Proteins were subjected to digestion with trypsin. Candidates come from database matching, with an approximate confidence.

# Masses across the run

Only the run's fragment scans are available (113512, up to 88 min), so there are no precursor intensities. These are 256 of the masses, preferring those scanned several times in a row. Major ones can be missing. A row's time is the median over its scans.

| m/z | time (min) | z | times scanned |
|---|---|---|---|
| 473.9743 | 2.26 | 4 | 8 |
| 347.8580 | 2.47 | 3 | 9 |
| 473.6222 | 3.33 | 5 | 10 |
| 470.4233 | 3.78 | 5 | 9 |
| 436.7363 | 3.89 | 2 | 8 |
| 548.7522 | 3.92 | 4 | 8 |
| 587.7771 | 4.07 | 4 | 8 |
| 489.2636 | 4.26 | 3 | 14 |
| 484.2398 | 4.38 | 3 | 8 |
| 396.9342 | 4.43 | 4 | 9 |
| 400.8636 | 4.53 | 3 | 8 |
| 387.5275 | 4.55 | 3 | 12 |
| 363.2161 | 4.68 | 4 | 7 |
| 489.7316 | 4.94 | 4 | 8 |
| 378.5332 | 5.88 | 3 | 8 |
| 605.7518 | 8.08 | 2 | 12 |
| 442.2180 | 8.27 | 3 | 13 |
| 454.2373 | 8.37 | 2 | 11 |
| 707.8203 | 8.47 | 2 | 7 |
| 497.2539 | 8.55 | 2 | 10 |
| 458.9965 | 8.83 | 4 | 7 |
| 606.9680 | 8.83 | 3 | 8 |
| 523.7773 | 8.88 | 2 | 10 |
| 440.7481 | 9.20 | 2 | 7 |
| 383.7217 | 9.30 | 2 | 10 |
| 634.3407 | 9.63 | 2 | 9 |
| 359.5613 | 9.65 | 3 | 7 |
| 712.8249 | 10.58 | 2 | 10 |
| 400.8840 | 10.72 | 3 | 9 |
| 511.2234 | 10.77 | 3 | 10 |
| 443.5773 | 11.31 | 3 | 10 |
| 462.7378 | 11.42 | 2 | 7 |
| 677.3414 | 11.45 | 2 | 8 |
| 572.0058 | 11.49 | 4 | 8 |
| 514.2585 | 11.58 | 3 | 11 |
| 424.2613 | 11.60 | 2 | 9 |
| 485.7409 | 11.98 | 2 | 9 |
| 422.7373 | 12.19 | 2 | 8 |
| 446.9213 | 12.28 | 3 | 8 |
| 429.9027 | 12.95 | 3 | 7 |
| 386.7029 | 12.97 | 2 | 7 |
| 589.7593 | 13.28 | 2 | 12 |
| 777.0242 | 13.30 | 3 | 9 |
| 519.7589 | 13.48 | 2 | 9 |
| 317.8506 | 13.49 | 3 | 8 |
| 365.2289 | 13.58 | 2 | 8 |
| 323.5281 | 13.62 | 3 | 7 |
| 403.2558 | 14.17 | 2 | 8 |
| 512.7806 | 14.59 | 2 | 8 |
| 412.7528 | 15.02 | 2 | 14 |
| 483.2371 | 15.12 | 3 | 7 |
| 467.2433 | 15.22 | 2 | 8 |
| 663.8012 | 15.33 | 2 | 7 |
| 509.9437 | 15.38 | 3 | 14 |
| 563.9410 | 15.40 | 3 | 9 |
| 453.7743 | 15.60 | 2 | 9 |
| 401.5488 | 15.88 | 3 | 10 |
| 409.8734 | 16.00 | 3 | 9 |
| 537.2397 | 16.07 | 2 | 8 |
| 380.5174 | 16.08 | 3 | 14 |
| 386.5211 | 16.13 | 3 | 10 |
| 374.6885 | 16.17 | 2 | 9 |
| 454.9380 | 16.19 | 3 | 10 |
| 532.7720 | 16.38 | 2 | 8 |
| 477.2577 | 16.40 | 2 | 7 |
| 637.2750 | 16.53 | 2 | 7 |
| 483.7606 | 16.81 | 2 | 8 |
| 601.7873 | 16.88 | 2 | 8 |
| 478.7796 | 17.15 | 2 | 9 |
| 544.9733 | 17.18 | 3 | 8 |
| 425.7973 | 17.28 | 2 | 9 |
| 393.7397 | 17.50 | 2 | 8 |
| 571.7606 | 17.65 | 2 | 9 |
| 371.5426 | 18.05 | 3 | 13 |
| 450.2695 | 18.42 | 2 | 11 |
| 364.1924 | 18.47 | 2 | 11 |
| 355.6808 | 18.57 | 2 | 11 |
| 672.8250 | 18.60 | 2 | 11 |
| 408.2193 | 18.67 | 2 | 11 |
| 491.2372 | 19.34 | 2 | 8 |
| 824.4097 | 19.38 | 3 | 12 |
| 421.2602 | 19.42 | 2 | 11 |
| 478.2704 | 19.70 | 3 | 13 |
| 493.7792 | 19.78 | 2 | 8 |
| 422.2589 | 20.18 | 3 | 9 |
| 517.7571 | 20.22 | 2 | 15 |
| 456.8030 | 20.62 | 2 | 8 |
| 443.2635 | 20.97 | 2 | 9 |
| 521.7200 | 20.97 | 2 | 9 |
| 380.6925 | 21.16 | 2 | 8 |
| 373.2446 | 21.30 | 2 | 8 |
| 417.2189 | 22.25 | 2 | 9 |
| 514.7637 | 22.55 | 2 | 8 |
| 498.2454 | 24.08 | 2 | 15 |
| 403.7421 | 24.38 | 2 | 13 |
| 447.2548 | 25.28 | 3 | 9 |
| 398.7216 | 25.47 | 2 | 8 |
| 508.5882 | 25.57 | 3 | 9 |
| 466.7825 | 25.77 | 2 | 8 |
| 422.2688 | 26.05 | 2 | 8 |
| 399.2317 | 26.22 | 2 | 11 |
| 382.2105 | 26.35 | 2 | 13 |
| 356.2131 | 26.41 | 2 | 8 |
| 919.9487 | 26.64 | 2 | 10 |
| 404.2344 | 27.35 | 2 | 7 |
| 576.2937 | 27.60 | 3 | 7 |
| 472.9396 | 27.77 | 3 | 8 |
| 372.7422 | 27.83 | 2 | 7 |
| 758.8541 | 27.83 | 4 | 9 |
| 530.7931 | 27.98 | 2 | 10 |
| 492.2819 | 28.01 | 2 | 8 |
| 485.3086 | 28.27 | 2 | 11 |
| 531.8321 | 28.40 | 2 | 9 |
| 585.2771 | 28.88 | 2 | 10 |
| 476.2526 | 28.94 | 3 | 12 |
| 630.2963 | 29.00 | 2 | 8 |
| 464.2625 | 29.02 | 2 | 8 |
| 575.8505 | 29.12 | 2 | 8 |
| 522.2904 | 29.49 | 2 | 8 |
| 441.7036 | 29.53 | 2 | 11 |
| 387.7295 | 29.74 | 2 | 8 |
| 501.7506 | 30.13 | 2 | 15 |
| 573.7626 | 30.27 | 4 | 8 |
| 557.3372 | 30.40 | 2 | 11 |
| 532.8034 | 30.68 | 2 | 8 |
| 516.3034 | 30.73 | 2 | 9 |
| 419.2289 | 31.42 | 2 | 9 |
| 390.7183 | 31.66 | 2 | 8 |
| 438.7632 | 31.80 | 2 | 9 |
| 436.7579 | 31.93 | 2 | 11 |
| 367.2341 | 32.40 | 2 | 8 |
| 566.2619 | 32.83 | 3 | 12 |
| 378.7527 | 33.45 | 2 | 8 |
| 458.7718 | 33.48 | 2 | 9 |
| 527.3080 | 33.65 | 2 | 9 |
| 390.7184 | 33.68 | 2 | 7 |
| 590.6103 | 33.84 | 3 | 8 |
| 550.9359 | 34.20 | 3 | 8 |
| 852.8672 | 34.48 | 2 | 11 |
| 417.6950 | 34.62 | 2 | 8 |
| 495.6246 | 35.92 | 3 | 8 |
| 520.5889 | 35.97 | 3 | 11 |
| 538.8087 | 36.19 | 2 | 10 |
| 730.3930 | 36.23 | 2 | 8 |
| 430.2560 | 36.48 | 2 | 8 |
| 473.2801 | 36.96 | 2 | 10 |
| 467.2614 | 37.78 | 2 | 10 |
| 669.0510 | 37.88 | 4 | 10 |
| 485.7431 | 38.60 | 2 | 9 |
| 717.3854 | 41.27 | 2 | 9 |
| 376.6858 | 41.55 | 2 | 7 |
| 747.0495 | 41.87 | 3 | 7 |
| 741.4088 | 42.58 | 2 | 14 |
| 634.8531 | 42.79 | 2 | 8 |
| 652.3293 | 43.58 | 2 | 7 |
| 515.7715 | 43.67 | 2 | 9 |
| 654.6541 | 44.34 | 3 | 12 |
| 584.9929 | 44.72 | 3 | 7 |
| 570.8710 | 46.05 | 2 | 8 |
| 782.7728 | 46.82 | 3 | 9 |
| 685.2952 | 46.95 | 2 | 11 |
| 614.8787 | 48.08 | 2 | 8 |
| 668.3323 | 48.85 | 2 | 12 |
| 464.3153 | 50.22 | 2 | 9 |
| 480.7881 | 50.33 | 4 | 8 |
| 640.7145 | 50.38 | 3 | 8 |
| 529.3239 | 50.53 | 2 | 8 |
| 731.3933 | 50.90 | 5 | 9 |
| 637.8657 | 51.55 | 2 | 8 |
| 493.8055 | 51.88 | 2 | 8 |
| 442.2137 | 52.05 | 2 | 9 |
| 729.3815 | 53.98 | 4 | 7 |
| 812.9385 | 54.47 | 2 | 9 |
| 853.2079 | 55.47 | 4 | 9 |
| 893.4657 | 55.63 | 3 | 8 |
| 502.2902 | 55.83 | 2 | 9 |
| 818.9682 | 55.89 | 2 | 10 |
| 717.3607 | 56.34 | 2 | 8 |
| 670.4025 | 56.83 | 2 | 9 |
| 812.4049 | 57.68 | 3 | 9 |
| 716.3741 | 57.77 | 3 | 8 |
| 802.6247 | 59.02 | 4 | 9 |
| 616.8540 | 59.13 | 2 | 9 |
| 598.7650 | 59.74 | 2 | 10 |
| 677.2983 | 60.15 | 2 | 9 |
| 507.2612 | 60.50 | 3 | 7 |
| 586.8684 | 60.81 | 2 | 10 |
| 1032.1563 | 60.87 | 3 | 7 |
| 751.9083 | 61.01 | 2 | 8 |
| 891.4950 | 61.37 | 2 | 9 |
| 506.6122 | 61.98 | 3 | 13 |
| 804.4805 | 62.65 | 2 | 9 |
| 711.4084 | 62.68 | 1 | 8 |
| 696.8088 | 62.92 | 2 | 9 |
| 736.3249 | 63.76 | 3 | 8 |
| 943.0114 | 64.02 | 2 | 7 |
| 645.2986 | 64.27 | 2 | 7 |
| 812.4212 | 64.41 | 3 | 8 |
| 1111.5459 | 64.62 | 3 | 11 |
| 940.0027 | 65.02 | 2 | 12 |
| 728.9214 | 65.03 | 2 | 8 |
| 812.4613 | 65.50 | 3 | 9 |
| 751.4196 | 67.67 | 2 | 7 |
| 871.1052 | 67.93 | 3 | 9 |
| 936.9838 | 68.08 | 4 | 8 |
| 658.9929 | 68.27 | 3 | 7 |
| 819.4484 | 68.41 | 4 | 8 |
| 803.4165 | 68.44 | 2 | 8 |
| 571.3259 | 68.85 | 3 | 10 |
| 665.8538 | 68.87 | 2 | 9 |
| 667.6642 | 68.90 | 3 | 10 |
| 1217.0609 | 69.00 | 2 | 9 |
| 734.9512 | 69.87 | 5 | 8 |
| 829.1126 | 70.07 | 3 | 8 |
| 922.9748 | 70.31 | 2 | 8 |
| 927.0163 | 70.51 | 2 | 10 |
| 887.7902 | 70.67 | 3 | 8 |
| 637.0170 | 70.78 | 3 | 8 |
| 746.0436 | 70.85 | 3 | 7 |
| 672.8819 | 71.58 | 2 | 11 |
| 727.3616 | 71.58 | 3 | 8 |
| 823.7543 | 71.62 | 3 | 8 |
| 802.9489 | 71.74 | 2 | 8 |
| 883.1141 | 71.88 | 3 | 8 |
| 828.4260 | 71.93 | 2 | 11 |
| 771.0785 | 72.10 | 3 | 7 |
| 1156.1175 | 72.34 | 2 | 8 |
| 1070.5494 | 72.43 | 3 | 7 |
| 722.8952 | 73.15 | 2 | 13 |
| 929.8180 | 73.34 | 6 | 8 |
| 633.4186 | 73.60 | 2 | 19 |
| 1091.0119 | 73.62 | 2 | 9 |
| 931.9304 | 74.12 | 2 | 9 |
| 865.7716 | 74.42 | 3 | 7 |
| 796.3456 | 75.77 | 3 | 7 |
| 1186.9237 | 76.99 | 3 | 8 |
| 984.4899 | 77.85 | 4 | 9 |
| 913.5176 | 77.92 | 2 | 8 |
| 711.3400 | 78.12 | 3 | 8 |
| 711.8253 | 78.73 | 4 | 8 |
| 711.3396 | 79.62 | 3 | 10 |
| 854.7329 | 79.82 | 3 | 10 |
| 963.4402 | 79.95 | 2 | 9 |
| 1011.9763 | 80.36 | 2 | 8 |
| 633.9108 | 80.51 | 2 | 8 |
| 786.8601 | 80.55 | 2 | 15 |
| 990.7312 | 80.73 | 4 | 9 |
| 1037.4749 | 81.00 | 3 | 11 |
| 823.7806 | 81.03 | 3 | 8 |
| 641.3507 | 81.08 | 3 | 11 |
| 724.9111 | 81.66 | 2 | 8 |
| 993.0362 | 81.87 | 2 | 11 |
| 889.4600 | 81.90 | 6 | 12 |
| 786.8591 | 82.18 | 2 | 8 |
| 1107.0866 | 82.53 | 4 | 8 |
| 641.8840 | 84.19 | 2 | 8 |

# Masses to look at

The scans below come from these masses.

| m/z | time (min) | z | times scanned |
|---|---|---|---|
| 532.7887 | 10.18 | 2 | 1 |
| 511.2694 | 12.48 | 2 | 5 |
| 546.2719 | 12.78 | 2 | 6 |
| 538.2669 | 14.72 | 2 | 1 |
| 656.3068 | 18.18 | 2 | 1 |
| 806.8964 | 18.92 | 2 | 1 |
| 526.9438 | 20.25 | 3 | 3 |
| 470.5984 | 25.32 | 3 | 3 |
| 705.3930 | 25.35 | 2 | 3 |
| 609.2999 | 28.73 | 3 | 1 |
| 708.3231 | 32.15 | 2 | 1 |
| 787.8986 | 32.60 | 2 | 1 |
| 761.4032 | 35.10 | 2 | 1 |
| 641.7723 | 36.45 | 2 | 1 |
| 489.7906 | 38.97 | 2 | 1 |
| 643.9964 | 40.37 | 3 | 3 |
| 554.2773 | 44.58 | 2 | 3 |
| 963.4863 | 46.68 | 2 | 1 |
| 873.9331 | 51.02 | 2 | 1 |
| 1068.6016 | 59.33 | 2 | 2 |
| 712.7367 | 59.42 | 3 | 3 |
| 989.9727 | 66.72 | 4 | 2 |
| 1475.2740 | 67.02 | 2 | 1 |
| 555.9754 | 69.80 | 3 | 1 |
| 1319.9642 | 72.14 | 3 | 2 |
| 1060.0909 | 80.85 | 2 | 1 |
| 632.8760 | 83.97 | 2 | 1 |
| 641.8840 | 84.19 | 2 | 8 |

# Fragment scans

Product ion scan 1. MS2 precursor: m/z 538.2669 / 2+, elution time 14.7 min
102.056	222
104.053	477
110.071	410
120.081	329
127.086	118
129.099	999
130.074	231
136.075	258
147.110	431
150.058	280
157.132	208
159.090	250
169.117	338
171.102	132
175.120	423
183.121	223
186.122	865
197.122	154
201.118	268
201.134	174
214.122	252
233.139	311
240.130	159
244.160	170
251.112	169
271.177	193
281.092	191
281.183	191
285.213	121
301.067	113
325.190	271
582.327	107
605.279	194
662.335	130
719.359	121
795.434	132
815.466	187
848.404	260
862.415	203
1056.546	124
Assignment: NVEKPVQMM
How sure: 95%
Interpreted peaks:
186.122  a2
104.053  Imm-M
150.058  y1
325.190  b6-H2O(2+)
214.122  b2
102.056  Imm-E
862.415  y7
605.279  y5
795.434  b7

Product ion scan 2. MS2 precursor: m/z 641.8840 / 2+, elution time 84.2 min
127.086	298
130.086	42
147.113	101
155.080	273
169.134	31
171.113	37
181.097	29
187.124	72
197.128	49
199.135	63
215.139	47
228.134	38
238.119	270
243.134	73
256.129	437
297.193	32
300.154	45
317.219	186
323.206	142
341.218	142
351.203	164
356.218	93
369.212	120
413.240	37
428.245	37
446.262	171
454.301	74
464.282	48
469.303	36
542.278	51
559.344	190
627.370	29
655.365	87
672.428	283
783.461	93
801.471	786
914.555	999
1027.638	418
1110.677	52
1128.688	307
Assignment: GPTLIELLEGLK
How sure: 99%
Interpreted peaks:
914.555  y8
801.471  y7
256.129  b3
1027.638  y9
1128.688  y10
127.086  a2
672.428  y6
155.080  b2
238.119  b3-H2O
559.344  y5
317.219  y3
446.262  y4
351.203  b4-H2O
341.218  a4
369.212  b4
147.113  y1
356.218  LIE internal
783.461  y7-H2O
243.134  IE internal
1110.677  y10-H2O
197.128  TL-H2O internal
464.282  b5-H2O
215.139  TL internal
300.154  LEG internal
130.086  y1-NH3
228.134  a3
413.240  LLEG internal
428.245  y4-H2O
171.113  GL internal
469.303  LIEL internal

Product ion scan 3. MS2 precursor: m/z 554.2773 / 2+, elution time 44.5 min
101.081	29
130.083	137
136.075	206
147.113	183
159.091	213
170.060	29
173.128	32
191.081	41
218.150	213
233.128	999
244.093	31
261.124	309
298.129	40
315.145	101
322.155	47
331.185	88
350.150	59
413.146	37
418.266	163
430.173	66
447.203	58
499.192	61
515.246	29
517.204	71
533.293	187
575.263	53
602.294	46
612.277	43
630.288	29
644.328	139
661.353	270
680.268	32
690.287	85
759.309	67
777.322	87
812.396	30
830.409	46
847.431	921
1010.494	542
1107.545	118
Assignment: PYWQDSIAK
How sure: 99%
Interpreted peaks:
233.128  a2
847.431  y7
1010.494  y8
261.124  b2
661.353  y6
218.150  y2
159.091  Imm-W
136.075  Imm-Y
533.293  y5
147.113  y1
418.266  y4
644.328  y6-NH3
1107.545  parent
315.145  WQ internal
777.322  b6
690.287  b5
517.204  WQDS internal
759.309  b6-H2O
430.173  WQD internal
350.150  YW internal
447.203  b3
575.263  b4
322.155  YW-CO internal
830.409  y7-NH3
244.093  QD internal

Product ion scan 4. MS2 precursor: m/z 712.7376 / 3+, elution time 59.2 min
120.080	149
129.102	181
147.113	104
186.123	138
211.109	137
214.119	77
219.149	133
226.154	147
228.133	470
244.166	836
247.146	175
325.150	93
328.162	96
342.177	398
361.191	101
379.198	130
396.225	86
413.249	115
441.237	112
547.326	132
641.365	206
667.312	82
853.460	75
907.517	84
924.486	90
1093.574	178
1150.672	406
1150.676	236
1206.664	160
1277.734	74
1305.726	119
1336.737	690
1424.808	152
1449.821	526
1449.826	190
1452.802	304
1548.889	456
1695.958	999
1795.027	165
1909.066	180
Assignment: LNNVFVIGEPGRPWISLPK
How sure: 99%
Interpreted peaks:
1695.958  y15
244.166  y2
1336.737  y12
1449.821  y13
228.133  b2
1548.889  y14
1150.672  y10
342.177  b3
129.102  y1-H2O
1909.066  y17
247.146  VF internal
1795.027  y16
120.080  Imm-F
226.154  y2-H2O
186.123  NV-CO internal
211.109  b2-NH3
219.149  VF-CO internal
147.113  y1
328.162  NNV internal
325.150  b3-NH3
214.119  NV internal

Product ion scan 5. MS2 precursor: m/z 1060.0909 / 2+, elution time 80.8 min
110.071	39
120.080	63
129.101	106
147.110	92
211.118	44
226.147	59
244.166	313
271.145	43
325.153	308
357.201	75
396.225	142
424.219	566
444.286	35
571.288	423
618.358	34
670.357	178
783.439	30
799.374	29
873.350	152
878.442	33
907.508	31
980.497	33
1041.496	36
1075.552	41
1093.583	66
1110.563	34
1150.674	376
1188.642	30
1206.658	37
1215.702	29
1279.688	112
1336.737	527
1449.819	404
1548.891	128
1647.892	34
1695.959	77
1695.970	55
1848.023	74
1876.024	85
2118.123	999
Assignment: LNN(-17.03)VFVIGEPGRPWISLPK
How sure: 35%
Also possible: LN(-17.03)NVFVIGEPGRPWISLPK, probability 35%
The fragments leave the site open.
Interpreted peaks under the best match:
424.219  b4
1336.737  y12
571.288  b5
1449.819  y13
1150.674  y10
244.166  y2
325.153  b3
670.357  b6
396.225  a4
1548.891  y14
1279.688  b12
129.101  y1-H2O
1876.024  b17
1695.959  y15
1848.023  a17
120.080  Imm-F
444.286  y4
783.439  b7

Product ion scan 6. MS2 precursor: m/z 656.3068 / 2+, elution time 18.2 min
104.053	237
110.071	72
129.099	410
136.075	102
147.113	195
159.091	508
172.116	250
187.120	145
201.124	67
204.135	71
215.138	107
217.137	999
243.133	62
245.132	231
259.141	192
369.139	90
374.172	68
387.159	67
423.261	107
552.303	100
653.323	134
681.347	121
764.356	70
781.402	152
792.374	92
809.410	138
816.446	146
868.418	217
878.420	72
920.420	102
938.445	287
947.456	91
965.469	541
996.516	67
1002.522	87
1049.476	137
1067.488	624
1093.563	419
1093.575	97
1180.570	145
Assignment: MLEEQEEYIK
How sure: 90%
Interpreted peaks:
217.137  a2
1067.488  y8
938.445  y7
104.053  Imm-M
245.132  b2
147.113  y1
1180.570  y9
809.410  y6
1049.476  y8-H2O
681.347  y5
423.261  y3
215.138  LE-CO internal
136.075  Imm-Y
552.303  y4
792.374  y6-NH3
374.172  b3
243.133  LE internal
Looks chimeric with: KVTITESGWPSQGQTYGK (3+), giving y2 204.135, y6 653.323, b8 816.446, y8 868.418, y9 965.469, b9 1002.522

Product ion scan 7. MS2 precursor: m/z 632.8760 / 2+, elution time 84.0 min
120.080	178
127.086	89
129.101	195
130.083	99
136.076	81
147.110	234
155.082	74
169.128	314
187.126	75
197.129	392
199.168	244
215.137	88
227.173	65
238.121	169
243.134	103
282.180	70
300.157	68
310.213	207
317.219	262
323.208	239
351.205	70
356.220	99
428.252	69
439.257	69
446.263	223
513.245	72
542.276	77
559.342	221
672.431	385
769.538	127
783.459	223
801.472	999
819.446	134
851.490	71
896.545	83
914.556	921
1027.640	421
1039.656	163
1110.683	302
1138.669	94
Compared with scan 2, this peptide measures about 18.02 Da lighter. Shared peaks include scan 2's y1, y3, y4, y5, y6, y7, y8 and y9. Shifted by that mass: that scan's b3 to 238.121, b4 to 351.205, y10 to 1110.683.
Assignment: GPT(-18.01)LIELLEGLK
How sure: 90%
Interpreted peaks:
801.472  y7
914.556  y8
1027.640  y9
197.129  T(-18.01)L internal
672.431  y6
1110.683  y10
317.219  y3
323.208  a4
147.110  y1
446.263  y4
783.459  y7-H2O
559.342  y5
310.213  T(-18.01)LI internal
129.101  y1-H2O
238.121  b3
243.134  IE internal
356.220  LIE internal
127.086  a2
215.137  IE-CO internal
896.545  y8-H2O
155.082  b2
351.205  b4
428.252  y4-H2O
439.257  T(-18.01)LIE internal
300.157  LEG internal

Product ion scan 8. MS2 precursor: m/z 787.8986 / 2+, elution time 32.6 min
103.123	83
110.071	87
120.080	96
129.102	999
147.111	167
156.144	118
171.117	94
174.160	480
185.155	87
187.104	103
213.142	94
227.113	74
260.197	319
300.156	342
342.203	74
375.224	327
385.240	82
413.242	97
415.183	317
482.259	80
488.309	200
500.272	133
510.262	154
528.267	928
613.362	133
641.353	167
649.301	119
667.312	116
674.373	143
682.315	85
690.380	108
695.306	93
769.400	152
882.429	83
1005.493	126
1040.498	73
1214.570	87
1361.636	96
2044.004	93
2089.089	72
Assignment: LVFSSSATVYGDATR picked at isotope +1
How sure: 90%
Interpreted peaks:
1361.636  y13
120.080  Imm-F
1214.570  y12
682.315  y6
882.429  y8
1040.498  y10

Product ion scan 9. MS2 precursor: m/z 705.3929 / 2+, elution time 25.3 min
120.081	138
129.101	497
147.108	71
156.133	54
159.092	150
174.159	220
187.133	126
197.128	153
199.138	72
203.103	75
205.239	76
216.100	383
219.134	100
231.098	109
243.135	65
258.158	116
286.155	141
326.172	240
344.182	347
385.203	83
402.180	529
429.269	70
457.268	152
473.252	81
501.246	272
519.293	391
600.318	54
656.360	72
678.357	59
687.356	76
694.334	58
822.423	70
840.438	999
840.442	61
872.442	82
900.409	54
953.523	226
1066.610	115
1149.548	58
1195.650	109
Assignment: ITELLPSHPQFK
How sure: 99%
Interpreted peaks:
840.438  y7
129.101  y1-H2O
519.293  y4
344.182  b3
326.172  b3-H2O
953.523  y8
197.128  b2-H2O
457.268  b4
120.081  Imm-F
1066.610  y9
231.098  TE internal
1195.650  y10
203.103  TE-CO internal
656.360  y5
822.423  y7-H2O
429.269  a4
243.135  EL internal
694.334  PSHPQF internal

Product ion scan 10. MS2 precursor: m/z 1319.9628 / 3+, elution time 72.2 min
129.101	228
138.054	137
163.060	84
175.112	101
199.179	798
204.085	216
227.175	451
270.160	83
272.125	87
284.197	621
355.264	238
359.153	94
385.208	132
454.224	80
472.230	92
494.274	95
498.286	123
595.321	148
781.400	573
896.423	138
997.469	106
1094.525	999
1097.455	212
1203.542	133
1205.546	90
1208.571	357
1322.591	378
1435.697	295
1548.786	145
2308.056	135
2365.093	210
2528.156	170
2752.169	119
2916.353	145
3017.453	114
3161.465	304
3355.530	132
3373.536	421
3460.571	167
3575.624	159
Assignment: IIGVDSPDGSTFQLYGHNEN(+0.98)TYLINNPTDWTATFR
How sure: 50%
Also possible: IIGVDSPDGSTFQLYGHN(+0.98)ENTYLINNPTDWTATFR, probability 45%
The fragments leave the site open.
Interpreted peaks under the best match:
1094.525  y9
199.179  a2
284.197  b3
781.400  y6
227.175  b2
3373.536  y29
1208.571  y10
3161.465  y27
1435.697  y12
2365.093  y20
2528.156  y21
3460.571  y30
3575.624  y31
595.321  y5
1548.786  y13
2916.353  y24
896.423  y7
2308.056  y19
385.208  IGVD internal
3355.530  y29-H2O
498.286  b5
3017.453  y25
997.469  y8
494.274  y4
359.153  GVDS internal
1205.546  b22(2+)
272.125  GVD internal

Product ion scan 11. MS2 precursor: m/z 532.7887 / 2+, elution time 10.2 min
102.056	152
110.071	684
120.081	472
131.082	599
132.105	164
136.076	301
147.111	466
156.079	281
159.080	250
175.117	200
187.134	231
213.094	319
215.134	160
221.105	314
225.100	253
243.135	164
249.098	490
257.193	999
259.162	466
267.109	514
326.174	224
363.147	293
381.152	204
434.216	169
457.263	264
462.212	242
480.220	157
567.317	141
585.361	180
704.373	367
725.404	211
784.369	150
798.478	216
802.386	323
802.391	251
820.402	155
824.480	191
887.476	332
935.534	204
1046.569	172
Assignment: EHNVKPDIL
How sure: 99%
Interpreted peaks:
110.071  Imm-H
267.109  b2
249.098  b2-H2O
802.386  b7-H2O
363.147  b3-H2O
457.263  y4
462.212  b4-H2O
326.174  PDI internal
798.478  y7
381.152  b3
935.534  y8
585.361  y5
480.220  b4
820.402  b7
102.056  a1

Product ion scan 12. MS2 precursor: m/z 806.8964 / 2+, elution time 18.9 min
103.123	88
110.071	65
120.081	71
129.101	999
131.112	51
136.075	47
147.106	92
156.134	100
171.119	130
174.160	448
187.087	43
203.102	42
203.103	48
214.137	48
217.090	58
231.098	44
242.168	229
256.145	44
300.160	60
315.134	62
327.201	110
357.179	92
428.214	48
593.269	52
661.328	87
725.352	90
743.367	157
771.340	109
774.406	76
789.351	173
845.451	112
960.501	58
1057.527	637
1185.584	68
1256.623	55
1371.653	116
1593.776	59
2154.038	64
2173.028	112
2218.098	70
Assignment: LQDAQPDAISGNLRD
How sure: 99%
Interpreted peaks:
1057.527  y10
1371.653  y13
845.451  y8
357.179  b3
661.328  y6
774.406  y7
1185.584  y11
1256.623  y12
428.214  b4

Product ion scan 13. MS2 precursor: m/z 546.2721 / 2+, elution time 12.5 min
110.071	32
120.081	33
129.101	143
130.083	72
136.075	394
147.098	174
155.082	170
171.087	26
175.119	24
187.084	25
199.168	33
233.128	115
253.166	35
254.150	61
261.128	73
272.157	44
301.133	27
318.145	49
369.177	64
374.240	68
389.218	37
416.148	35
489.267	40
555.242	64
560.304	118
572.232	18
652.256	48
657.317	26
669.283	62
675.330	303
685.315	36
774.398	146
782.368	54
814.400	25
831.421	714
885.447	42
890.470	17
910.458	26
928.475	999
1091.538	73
Assignment: YPGVDADNIK
How sure: 99%
Interpreted peaks:
928.475  y9
831.421  y8
136.075  Imm-Y
675.330  y6
155.082  PG internal
774.398  y7
129.101  y1-H2O
560.304  y5
233.128  a2
1091.538  parent
374.240  y3
369.177  PGVD internal
555.242  PGVDAD internal
254.150  PGV internal
318.145  b3
489.267  y4
657.317  y6-H2O
910.458  y9-H2O
814.400  y8-NH3

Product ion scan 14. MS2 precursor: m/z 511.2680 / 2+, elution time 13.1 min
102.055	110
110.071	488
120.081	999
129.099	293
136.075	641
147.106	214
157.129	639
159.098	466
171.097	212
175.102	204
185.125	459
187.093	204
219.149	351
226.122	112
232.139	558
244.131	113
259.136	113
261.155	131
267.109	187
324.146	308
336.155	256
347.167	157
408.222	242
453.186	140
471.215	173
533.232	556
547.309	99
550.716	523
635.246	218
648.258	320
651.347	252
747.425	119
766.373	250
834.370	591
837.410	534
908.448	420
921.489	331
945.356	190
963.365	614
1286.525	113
Assignment: IAADGSVFNK
How sure: 99%
Interpreted peaks:
120.081  Imm-F
837.410  y8
185.125  b2
908.448  y9
651.347  y6
766.373  y7
408.222  y3
261.155  y2
244.131  y2-NH3

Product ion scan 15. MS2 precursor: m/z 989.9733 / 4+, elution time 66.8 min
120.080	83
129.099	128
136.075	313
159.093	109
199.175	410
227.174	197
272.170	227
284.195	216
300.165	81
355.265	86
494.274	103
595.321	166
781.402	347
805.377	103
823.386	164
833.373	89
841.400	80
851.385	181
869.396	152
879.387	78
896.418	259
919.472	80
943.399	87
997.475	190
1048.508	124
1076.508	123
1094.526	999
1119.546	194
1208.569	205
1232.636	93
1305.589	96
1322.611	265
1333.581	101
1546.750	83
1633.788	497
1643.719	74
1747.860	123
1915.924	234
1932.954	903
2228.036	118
Assignment: IIGVDSPDGSTFQLYGHNENTYLINNPTDWTATFR
How sure: 90%
Interpreted peaks:
1094.526  y9
1633.788  b16-NH3
781.402  y6
136.075  Imm-Y
1322.611  y11
896.418  y7
284.195  b3
1208.569  y10
227.174  b2
997.475  y8
595.321  y5
1076.508  y9-H2O
2228.036  b21-H2O
159.093  Imm-W
494.274  y4
1305.589  y11-NH3
120.080  Imm-F
879.387  y7-NH3

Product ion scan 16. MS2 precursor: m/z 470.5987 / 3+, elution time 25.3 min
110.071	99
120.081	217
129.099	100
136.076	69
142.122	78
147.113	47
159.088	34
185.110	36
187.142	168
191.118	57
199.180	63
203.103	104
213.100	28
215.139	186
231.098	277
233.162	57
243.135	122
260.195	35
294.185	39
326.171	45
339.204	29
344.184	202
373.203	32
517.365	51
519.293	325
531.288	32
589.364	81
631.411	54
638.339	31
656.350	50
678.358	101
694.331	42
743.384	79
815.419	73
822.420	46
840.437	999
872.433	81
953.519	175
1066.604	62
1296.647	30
The same neutral mass as scan 9, in a different charge state and at about the same time. Recurring here: that scan's b3, y4, y5, y7, y8 and y9.
Assignment: ITELLPSHPQFK
How sure: 99%
Interpreted peaks:
840.437  y7
519.293  y4
231.098  TE internal
120.081  Imm-F
344.184  b3
215.139  b2
953.519  y8
187.142  a2
243.135  EL internal
203.103  TE-CO internal
110.071  Imm-H
743.384  y6
1066.604  y9
656.350  y5
147.113  y1
822.420  y7-H2O
326.171  b3-H2O
694.331  PSHPQF internal
294.185  y2

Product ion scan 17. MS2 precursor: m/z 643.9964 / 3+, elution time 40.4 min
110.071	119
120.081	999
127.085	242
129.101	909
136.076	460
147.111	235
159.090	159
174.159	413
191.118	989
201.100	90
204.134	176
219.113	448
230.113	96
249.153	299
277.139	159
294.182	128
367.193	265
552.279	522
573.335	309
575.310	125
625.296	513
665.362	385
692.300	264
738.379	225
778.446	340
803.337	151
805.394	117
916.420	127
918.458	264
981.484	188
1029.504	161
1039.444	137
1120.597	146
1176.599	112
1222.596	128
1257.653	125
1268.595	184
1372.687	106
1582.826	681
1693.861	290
Assignment: AFEPIDHNDILIGQYGK
How sure: 99%
Interpreted peaks:
120.081  Imm-F
191.118  a2
129.101  y1-H2O
1582.826  y14
552.279  y5
136.076  Imm-Y
219.113  b2
665.362  y6
778.446  y7
1693.861  y15-H2O
692.300  PIDHND internal
147.111  y1
204.134  y2
1120.597  y10
1039.444  b9
1257.653  y11
110.071  Imm-H
1372.687  y12
201.100  b2-H2O

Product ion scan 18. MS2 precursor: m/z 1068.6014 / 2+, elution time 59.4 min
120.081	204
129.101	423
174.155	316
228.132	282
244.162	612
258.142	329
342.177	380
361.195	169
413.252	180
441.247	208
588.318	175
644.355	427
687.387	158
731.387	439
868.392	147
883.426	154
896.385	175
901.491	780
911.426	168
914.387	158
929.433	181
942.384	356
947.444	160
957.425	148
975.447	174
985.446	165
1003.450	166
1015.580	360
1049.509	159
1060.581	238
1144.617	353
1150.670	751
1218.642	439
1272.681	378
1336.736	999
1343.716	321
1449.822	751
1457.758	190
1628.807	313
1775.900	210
Same neutral mass as scan 4, at another charge and at about the same time. The peaks in common include scan 4's b2, b3, y2, y10, y12 and y13.
Assignment: LNNVFVIGEPGRPWISLPK
How sure: 90%
Interpreted peaks:
1336.736  y12
1150.670  y10
1449.822  y13
244.162  y2
129.101  y1-H2O
342.177  b3
228.132  b2
441.247  b4
120.081  Imm-F
413.252  a4
588.318  b5
687.387  b6

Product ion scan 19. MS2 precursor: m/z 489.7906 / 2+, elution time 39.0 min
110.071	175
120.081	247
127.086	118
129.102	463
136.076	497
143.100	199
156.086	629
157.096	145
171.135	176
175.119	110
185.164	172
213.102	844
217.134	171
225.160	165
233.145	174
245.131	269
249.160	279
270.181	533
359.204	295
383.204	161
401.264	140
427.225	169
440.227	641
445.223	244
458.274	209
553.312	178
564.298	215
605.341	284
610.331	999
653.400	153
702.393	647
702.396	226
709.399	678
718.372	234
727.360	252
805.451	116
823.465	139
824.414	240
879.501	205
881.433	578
Assignment: VGIVGIGGIGH
How sure: 99%
Interpreted peaks:
610.331  y7
213.102  y2
709.399  y8
440.227  y5
270.181  b3
129.102  a2
879.501  y10
553.312  y6
110.071  Imm-H
383.204  y4
653.400  b8
157.096  b2

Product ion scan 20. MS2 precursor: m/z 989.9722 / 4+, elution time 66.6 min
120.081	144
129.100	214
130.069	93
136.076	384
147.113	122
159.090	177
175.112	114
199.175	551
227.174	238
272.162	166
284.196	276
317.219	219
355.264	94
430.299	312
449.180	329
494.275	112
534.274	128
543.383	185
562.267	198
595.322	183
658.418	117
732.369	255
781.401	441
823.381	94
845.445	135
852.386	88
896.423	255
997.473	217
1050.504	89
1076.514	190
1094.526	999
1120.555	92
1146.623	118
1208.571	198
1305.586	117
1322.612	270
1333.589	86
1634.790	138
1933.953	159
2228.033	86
Same precursor as scan 15 and at about the same time. Shared peaks include scan 15's y4, y5, y6, y7, y8, y9, y10 and y11.
Assignment: IIGVDSPDGSTFQLYGHNENTYLINNPTDWTATFR
How sure: 90%
Interpreted peaks:
1094.526  y9
781.401  y6
136.076  Imm-Y
284.196  b3
1322.612  y11
896.423  y7
227.174  b2
997.473  y8
1208.571  y10
1076.514  y9-H2O
595.322  y5
159.090  Imm-W
120.081  Imm-F
1305.586  y11-NH3
494.275  y4
2228.033  b21-H2O

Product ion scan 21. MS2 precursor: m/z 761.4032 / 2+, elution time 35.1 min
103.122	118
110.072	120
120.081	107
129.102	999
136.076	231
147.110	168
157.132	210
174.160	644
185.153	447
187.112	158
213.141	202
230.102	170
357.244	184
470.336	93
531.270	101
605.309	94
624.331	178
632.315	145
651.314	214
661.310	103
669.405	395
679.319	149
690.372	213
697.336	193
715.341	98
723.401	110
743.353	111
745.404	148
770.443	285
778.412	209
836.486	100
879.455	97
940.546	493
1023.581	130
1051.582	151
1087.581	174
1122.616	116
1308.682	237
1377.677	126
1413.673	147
Assignment: ALSYM(+15.99)GLTPNTPLK
How sure: 90%
Interpreted peaks:
129.102  y1-H2O
940.546  y9
669.405  y6
770.443  y7
136.076  Imm-Y
157.132  a2
357.244  y3
1087.581  y10
147.110  y1
1023.581  y10-CH4SO

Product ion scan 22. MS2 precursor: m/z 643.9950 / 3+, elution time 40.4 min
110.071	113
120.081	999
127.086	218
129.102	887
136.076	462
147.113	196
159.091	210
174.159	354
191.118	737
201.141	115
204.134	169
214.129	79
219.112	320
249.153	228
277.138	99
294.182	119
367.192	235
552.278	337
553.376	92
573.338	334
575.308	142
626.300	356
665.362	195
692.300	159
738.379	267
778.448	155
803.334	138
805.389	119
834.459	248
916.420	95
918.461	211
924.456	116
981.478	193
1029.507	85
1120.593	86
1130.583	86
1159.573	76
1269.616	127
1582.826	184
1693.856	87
The same precursor as scan 17 and at about the same time. Shared peaks include that scan's b2, y1, y2, y5, y6, y7, y10 and y14.
Assignment: AFEPIDHNDILIGQYGK
How sure: 99%
Interpreted peaks:
120.081  Imm-F
129.102  y1-H2O
191.118  a2
136.076  Imm-Y
552.278  y5
219.112  b2
367.192  y3
147.113  y1
665.362  y6
1582.826  y14
204.134  y2
692.300  PIDHND internal
778.448  y7
110.071  Imm-H
1693.856  y15-H2O
1120.593  y10

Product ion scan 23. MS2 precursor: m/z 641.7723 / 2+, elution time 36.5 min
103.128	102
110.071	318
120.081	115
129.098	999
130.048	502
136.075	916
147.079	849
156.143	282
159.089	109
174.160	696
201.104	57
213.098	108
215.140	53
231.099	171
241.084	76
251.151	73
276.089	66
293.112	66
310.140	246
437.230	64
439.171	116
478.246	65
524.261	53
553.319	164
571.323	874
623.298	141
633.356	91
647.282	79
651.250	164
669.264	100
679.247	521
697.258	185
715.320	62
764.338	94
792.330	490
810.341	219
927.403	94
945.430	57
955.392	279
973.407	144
Assignment: unidentified

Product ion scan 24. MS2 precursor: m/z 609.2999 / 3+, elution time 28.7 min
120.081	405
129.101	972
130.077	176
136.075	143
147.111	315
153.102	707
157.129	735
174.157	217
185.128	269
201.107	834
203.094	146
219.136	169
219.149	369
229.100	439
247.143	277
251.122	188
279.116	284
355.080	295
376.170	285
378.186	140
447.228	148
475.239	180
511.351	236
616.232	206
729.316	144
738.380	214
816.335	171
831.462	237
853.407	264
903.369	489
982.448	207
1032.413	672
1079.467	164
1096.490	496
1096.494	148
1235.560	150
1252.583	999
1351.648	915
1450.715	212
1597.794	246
Assignment: PMFVVGVNEDKYNGEK
How sure: 99%
Interpreted peaks:
1252.583  y11
129.101  y1-H2O
1351.648  y12
201.107  a2
1096.490  y9
229.100  b2
120.081  Imm-F
219.149  FV-CO internal
147.111  y1
376.170  b3
279.116  MF internal
247.143  FV internal
853.407  y7
1597.794  y14
738.380  y6
1450.715  y13
982.448  y8
251.122  MF-CO internal
475.239  b4
1079.467  y9-NH3
1235.560  y11-NH3
136.075  Imm-Y
378.186  MFV internal

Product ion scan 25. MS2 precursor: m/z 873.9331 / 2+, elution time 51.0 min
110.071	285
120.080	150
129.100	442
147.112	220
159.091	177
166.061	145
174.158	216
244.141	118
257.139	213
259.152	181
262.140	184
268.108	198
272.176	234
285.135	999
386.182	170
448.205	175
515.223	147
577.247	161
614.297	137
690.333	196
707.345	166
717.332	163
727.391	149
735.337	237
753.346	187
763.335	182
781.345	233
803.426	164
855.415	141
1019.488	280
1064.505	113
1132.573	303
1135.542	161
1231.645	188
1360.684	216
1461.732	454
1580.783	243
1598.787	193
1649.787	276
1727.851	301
Assignment: FHTEVLSELLEADDK picked at isotope +1
How sure: 99%
Interpreted peaks:
285.135  b2
1461.732  y13
1132.573  y10
110.071  Imm-H
1019.488  y9
1580.783  y14-H2O
147.112  y1
1360.684  y12
257.139  a2
690.333  y6
1598.787  y14
1231.645  y11
262.140  y2
448.205  y4
386.182  b3
803.426  y7
577.247  y5
120.080  Imm-F
515.223  b4
614.297  b5

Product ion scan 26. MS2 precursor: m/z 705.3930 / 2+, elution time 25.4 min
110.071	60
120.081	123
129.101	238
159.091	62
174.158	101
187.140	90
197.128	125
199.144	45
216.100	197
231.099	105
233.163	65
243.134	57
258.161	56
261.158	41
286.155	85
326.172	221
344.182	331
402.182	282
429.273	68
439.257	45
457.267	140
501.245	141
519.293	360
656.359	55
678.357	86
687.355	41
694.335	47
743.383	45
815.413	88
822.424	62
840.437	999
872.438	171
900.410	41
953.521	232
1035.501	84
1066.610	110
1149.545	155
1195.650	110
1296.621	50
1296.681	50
The same precursor as scan 9 and at about the same time. The peaks in common include scan 9's b3, b4, y4, y5, y7, y8, y9 and y10.
Assignment: ITELLPSHPQFK
How sure: 99%
Interpreted peaks:
840.437  y7
519.293  y4
344.182  b3
129.101  y1-H2O
953.521  y8
326.172  b3-H2O
457.267  b4
197.128  b2-H2O
120.081  Imm-F
1195.650  y10
1066.610  y9
231.099  TE internal
429.273  a4
822.424  y7-H2O
110.071  Imm-H
243.134  EL internal
656.359  y5
694.335  PSHPQF internal
743.383  y6
439.257  b4-H2O

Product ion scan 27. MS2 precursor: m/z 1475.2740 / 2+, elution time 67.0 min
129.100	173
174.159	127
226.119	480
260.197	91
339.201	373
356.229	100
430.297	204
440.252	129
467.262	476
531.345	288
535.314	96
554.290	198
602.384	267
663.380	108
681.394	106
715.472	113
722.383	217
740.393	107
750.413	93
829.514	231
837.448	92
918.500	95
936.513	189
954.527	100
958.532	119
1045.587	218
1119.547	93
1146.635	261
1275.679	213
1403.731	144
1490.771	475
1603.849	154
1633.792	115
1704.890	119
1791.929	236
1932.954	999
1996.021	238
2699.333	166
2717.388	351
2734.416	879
Assignment: LTPQLQSSVGFSTLSQETSENLATGILK
How sure: 99%
Interpreted peaks:
226.119  PQ internal
467.262  PQLQ internal
1490.771  y14
339.201  PQL internal
2717.388  y26-H2O
531.345  y5
602.384  y6
1146.635  y11
1996.021  y19
1791.929  y17
829.514  y8
1045.587  y10
1275.679  y12
430.297  y4
554.290  PQLQS internal
936.513  b9-H2O
1603.849  y15
1403.731  y13
440.252  b4
1704.890  y16
715.472  y7
663.380  b6-H2O
681.394  b6
954.527  b9
750.413  b7-H2O
837.448  b8-H2O
260.197  y2

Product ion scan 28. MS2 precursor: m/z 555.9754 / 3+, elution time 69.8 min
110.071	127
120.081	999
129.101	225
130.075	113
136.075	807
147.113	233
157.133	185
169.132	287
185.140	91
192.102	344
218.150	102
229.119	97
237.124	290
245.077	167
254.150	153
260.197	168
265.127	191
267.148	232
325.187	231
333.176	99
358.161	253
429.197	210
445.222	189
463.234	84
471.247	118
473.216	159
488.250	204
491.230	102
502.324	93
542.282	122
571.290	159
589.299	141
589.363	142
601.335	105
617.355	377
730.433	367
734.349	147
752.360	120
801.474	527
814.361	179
Assignment: YTPVGAYLAIDEIIK
How sure: 99%
Interpreted peaks:
136.075  Imm-Y
801.474  y7
617.355  y5
730.433  y6
237.124  a2
358.161  IDE internal
147.113  y1
325.187  PVGA internal
129.101  y1-H2O
429.197  AIDE internal
488.250  PVGAY internal
260.197  y2
571.290  b6-H2O
254.150  PVG internal
734.349  b7-H2O
589.299  b6
752.360  b7
471.247  IDEI internal
601.335  PVGAYL internal
502.324  y4

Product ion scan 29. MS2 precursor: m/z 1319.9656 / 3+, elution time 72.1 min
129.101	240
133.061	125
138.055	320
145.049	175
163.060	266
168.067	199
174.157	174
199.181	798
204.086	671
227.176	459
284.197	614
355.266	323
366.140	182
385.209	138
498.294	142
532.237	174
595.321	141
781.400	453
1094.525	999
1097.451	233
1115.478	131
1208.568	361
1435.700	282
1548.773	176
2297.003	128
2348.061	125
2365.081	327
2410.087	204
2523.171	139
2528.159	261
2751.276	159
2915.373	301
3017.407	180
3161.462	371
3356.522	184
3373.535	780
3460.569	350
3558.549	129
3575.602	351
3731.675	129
Assignment: IIGVDSPDGSTFQLYGHNEN(+0.98)TYLINNPTDWTATFR
How sure: 45%
Also possible: IIGVDSPDGSTFQLYGHN(+0.98)ENTYLINNPTDWTATFR, probability 40%
The fragments leave the site open.
Interpreted peaks under the best match:
1094.525  y9
199.181  a2
3373.535  y29
284.197  b3
227.176  b2
781.400  y6
3161.462  y27
1208.568  y10
3575.602  y31
3460.569  y30
2365.081  y20
1435.700  y12
2528.159  y21
2410.087  b22
3356.522  y29-NH3
3017.407  y25
1548.773  y13
2751.276  y23-H2O
498.294  b5
595.321  y5
2523.171  b23
385.209  IGVD internal
3558.549  y31-NH3
3731.675  y33
2348.061  y20-NH3

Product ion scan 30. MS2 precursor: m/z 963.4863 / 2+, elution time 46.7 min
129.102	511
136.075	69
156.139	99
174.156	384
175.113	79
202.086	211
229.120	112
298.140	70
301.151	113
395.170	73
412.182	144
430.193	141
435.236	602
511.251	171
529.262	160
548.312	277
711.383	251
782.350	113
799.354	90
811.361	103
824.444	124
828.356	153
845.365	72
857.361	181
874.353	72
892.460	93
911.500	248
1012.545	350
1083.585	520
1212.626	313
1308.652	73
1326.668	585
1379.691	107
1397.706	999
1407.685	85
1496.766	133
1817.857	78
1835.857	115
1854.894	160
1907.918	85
Assignment: EVSNVANEATSLYLPYR
How sure: 99%
Interpreted peaks:
1397.706  y12
435.236  y3
1326.668  y11
1083.585  y9
1012.545  y8
1212.626  y10
711.383  y5
911.500  y7
511.251  b5-H2O
529.262  b5
412.182  b4-H2O
430.193  b4
1496.766  y13
301.151  VSN internal
229.120  b2
1379.691  y12-H2O
1308.652  y11-H2O
298.140  b3-H2O
136.075  Imm-Y

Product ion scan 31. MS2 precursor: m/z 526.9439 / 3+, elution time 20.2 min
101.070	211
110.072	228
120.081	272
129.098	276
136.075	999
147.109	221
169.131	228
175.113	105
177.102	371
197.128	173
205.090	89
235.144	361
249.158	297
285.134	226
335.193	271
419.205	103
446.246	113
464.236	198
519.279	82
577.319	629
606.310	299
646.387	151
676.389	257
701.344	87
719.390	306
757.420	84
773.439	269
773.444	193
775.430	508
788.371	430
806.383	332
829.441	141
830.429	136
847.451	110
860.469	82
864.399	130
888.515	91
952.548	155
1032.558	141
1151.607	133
Assignment: YVFHTASPVLETSK
How sure: 99%
Interpreted peaks:
136.075  Imm-Y
577.319  y5
788.371  b7-H2O
235.144  a2
806.383  b7
120.081  Imm-F
335.193  y3
773.439  y7
676.389  y6
110.072  Imm-H
285.134  FH internal
464.236  y4
197.128  PV internal
1032.558  y10
1151.607  y11-H2O
701.344  b6-H2O
860.469  y8
Looks chimeric with: GFQISDTVGK (2+), giving y5 519.279, y6 606.310, y7 719.390, y8 847.451

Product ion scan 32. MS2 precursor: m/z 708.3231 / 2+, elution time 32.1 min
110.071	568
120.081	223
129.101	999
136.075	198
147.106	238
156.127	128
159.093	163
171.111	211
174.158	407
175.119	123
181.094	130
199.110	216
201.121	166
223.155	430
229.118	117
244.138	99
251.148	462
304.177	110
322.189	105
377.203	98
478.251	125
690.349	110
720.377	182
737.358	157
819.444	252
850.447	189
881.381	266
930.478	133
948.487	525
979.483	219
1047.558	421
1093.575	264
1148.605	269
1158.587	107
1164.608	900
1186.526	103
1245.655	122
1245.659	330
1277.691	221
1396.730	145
Assignment: VEFGTPYEDAMR picked at isotope +1
How sure: 55%
Interpreted peaks:
881.381  y7
120.081  Imm-F
136.075  Imm-Y
201.121  a2
175.119  y1
229.118  b2
1186.526  y10
377.203  y3

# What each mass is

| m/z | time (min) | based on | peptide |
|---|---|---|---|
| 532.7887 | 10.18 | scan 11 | EHNVKPDIL |
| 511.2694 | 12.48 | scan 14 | IAADGSVFNK |
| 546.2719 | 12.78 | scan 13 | YPGVDADNIK |
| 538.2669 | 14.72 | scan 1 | NVEKPVQMM |
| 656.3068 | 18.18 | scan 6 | MLEEQEEYIK |
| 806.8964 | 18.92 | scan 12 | LQDAQPDAISGNLRD |
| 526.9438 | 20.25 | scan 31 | YVFHTASPVLETSK |
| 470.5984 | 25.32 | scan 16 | ITELLPSHPQFK |
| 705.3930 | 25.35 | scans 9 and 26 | ITELLPSHPQFK |
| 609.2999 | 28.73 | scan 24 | PMFVVGVNEDKYNGEK |
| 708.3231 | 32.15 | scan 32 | VEFGTPYEDAMR picked at isotope +1 (uncertain) |
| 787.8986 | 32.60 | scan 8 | LVFSSSATVYGDATR picked at isotope +1 |
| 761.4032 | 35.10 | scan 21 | ALSYM(+15.99)GLTPNTPLK |
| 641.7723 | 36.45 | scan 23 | no label |
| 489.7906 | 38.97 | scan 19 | VGIVGIGGIGH |
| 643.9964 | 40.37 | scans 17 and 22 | AFEPIDHNDILIGQYGK |
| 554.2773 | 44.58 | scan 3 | PYWQDSIAK |
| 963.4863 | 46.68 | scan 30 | EVSNVANEATSLYLPYR |
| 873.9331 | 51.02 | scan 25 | FHTEVLSELLEADDK picked at isotope +1 |
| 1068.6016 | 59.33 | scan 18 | LNNVFVIGEPGRPWISLPK |
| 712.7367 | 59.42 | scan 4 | LNNVFVIGEPGRPWISLPK |
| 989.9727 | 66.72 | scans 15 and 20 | IIGVDSPDGSTFQLYGHNENTYLINNPTDWTATFR |
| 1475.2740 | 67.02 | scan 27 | LTPQLQSSVGFSTLSQETSENLATGILK |
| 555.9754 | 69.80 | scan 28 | YTPVGAYLAIDEIIK |
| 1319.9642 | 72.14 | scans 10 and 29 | IIGVDSPDGSTFQLYGHNEN(+0.98)TYLINNPTDWTATFR (site uncertain) |
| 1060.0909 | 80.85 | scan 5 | LNN(-17.03)VFVIGEPGRPWISLPK (only a guess) |
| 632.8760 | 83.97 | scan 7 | GPT(-18.01)LIELLEGLK |
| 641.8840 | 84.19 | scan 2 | GPTLIELLEGLK |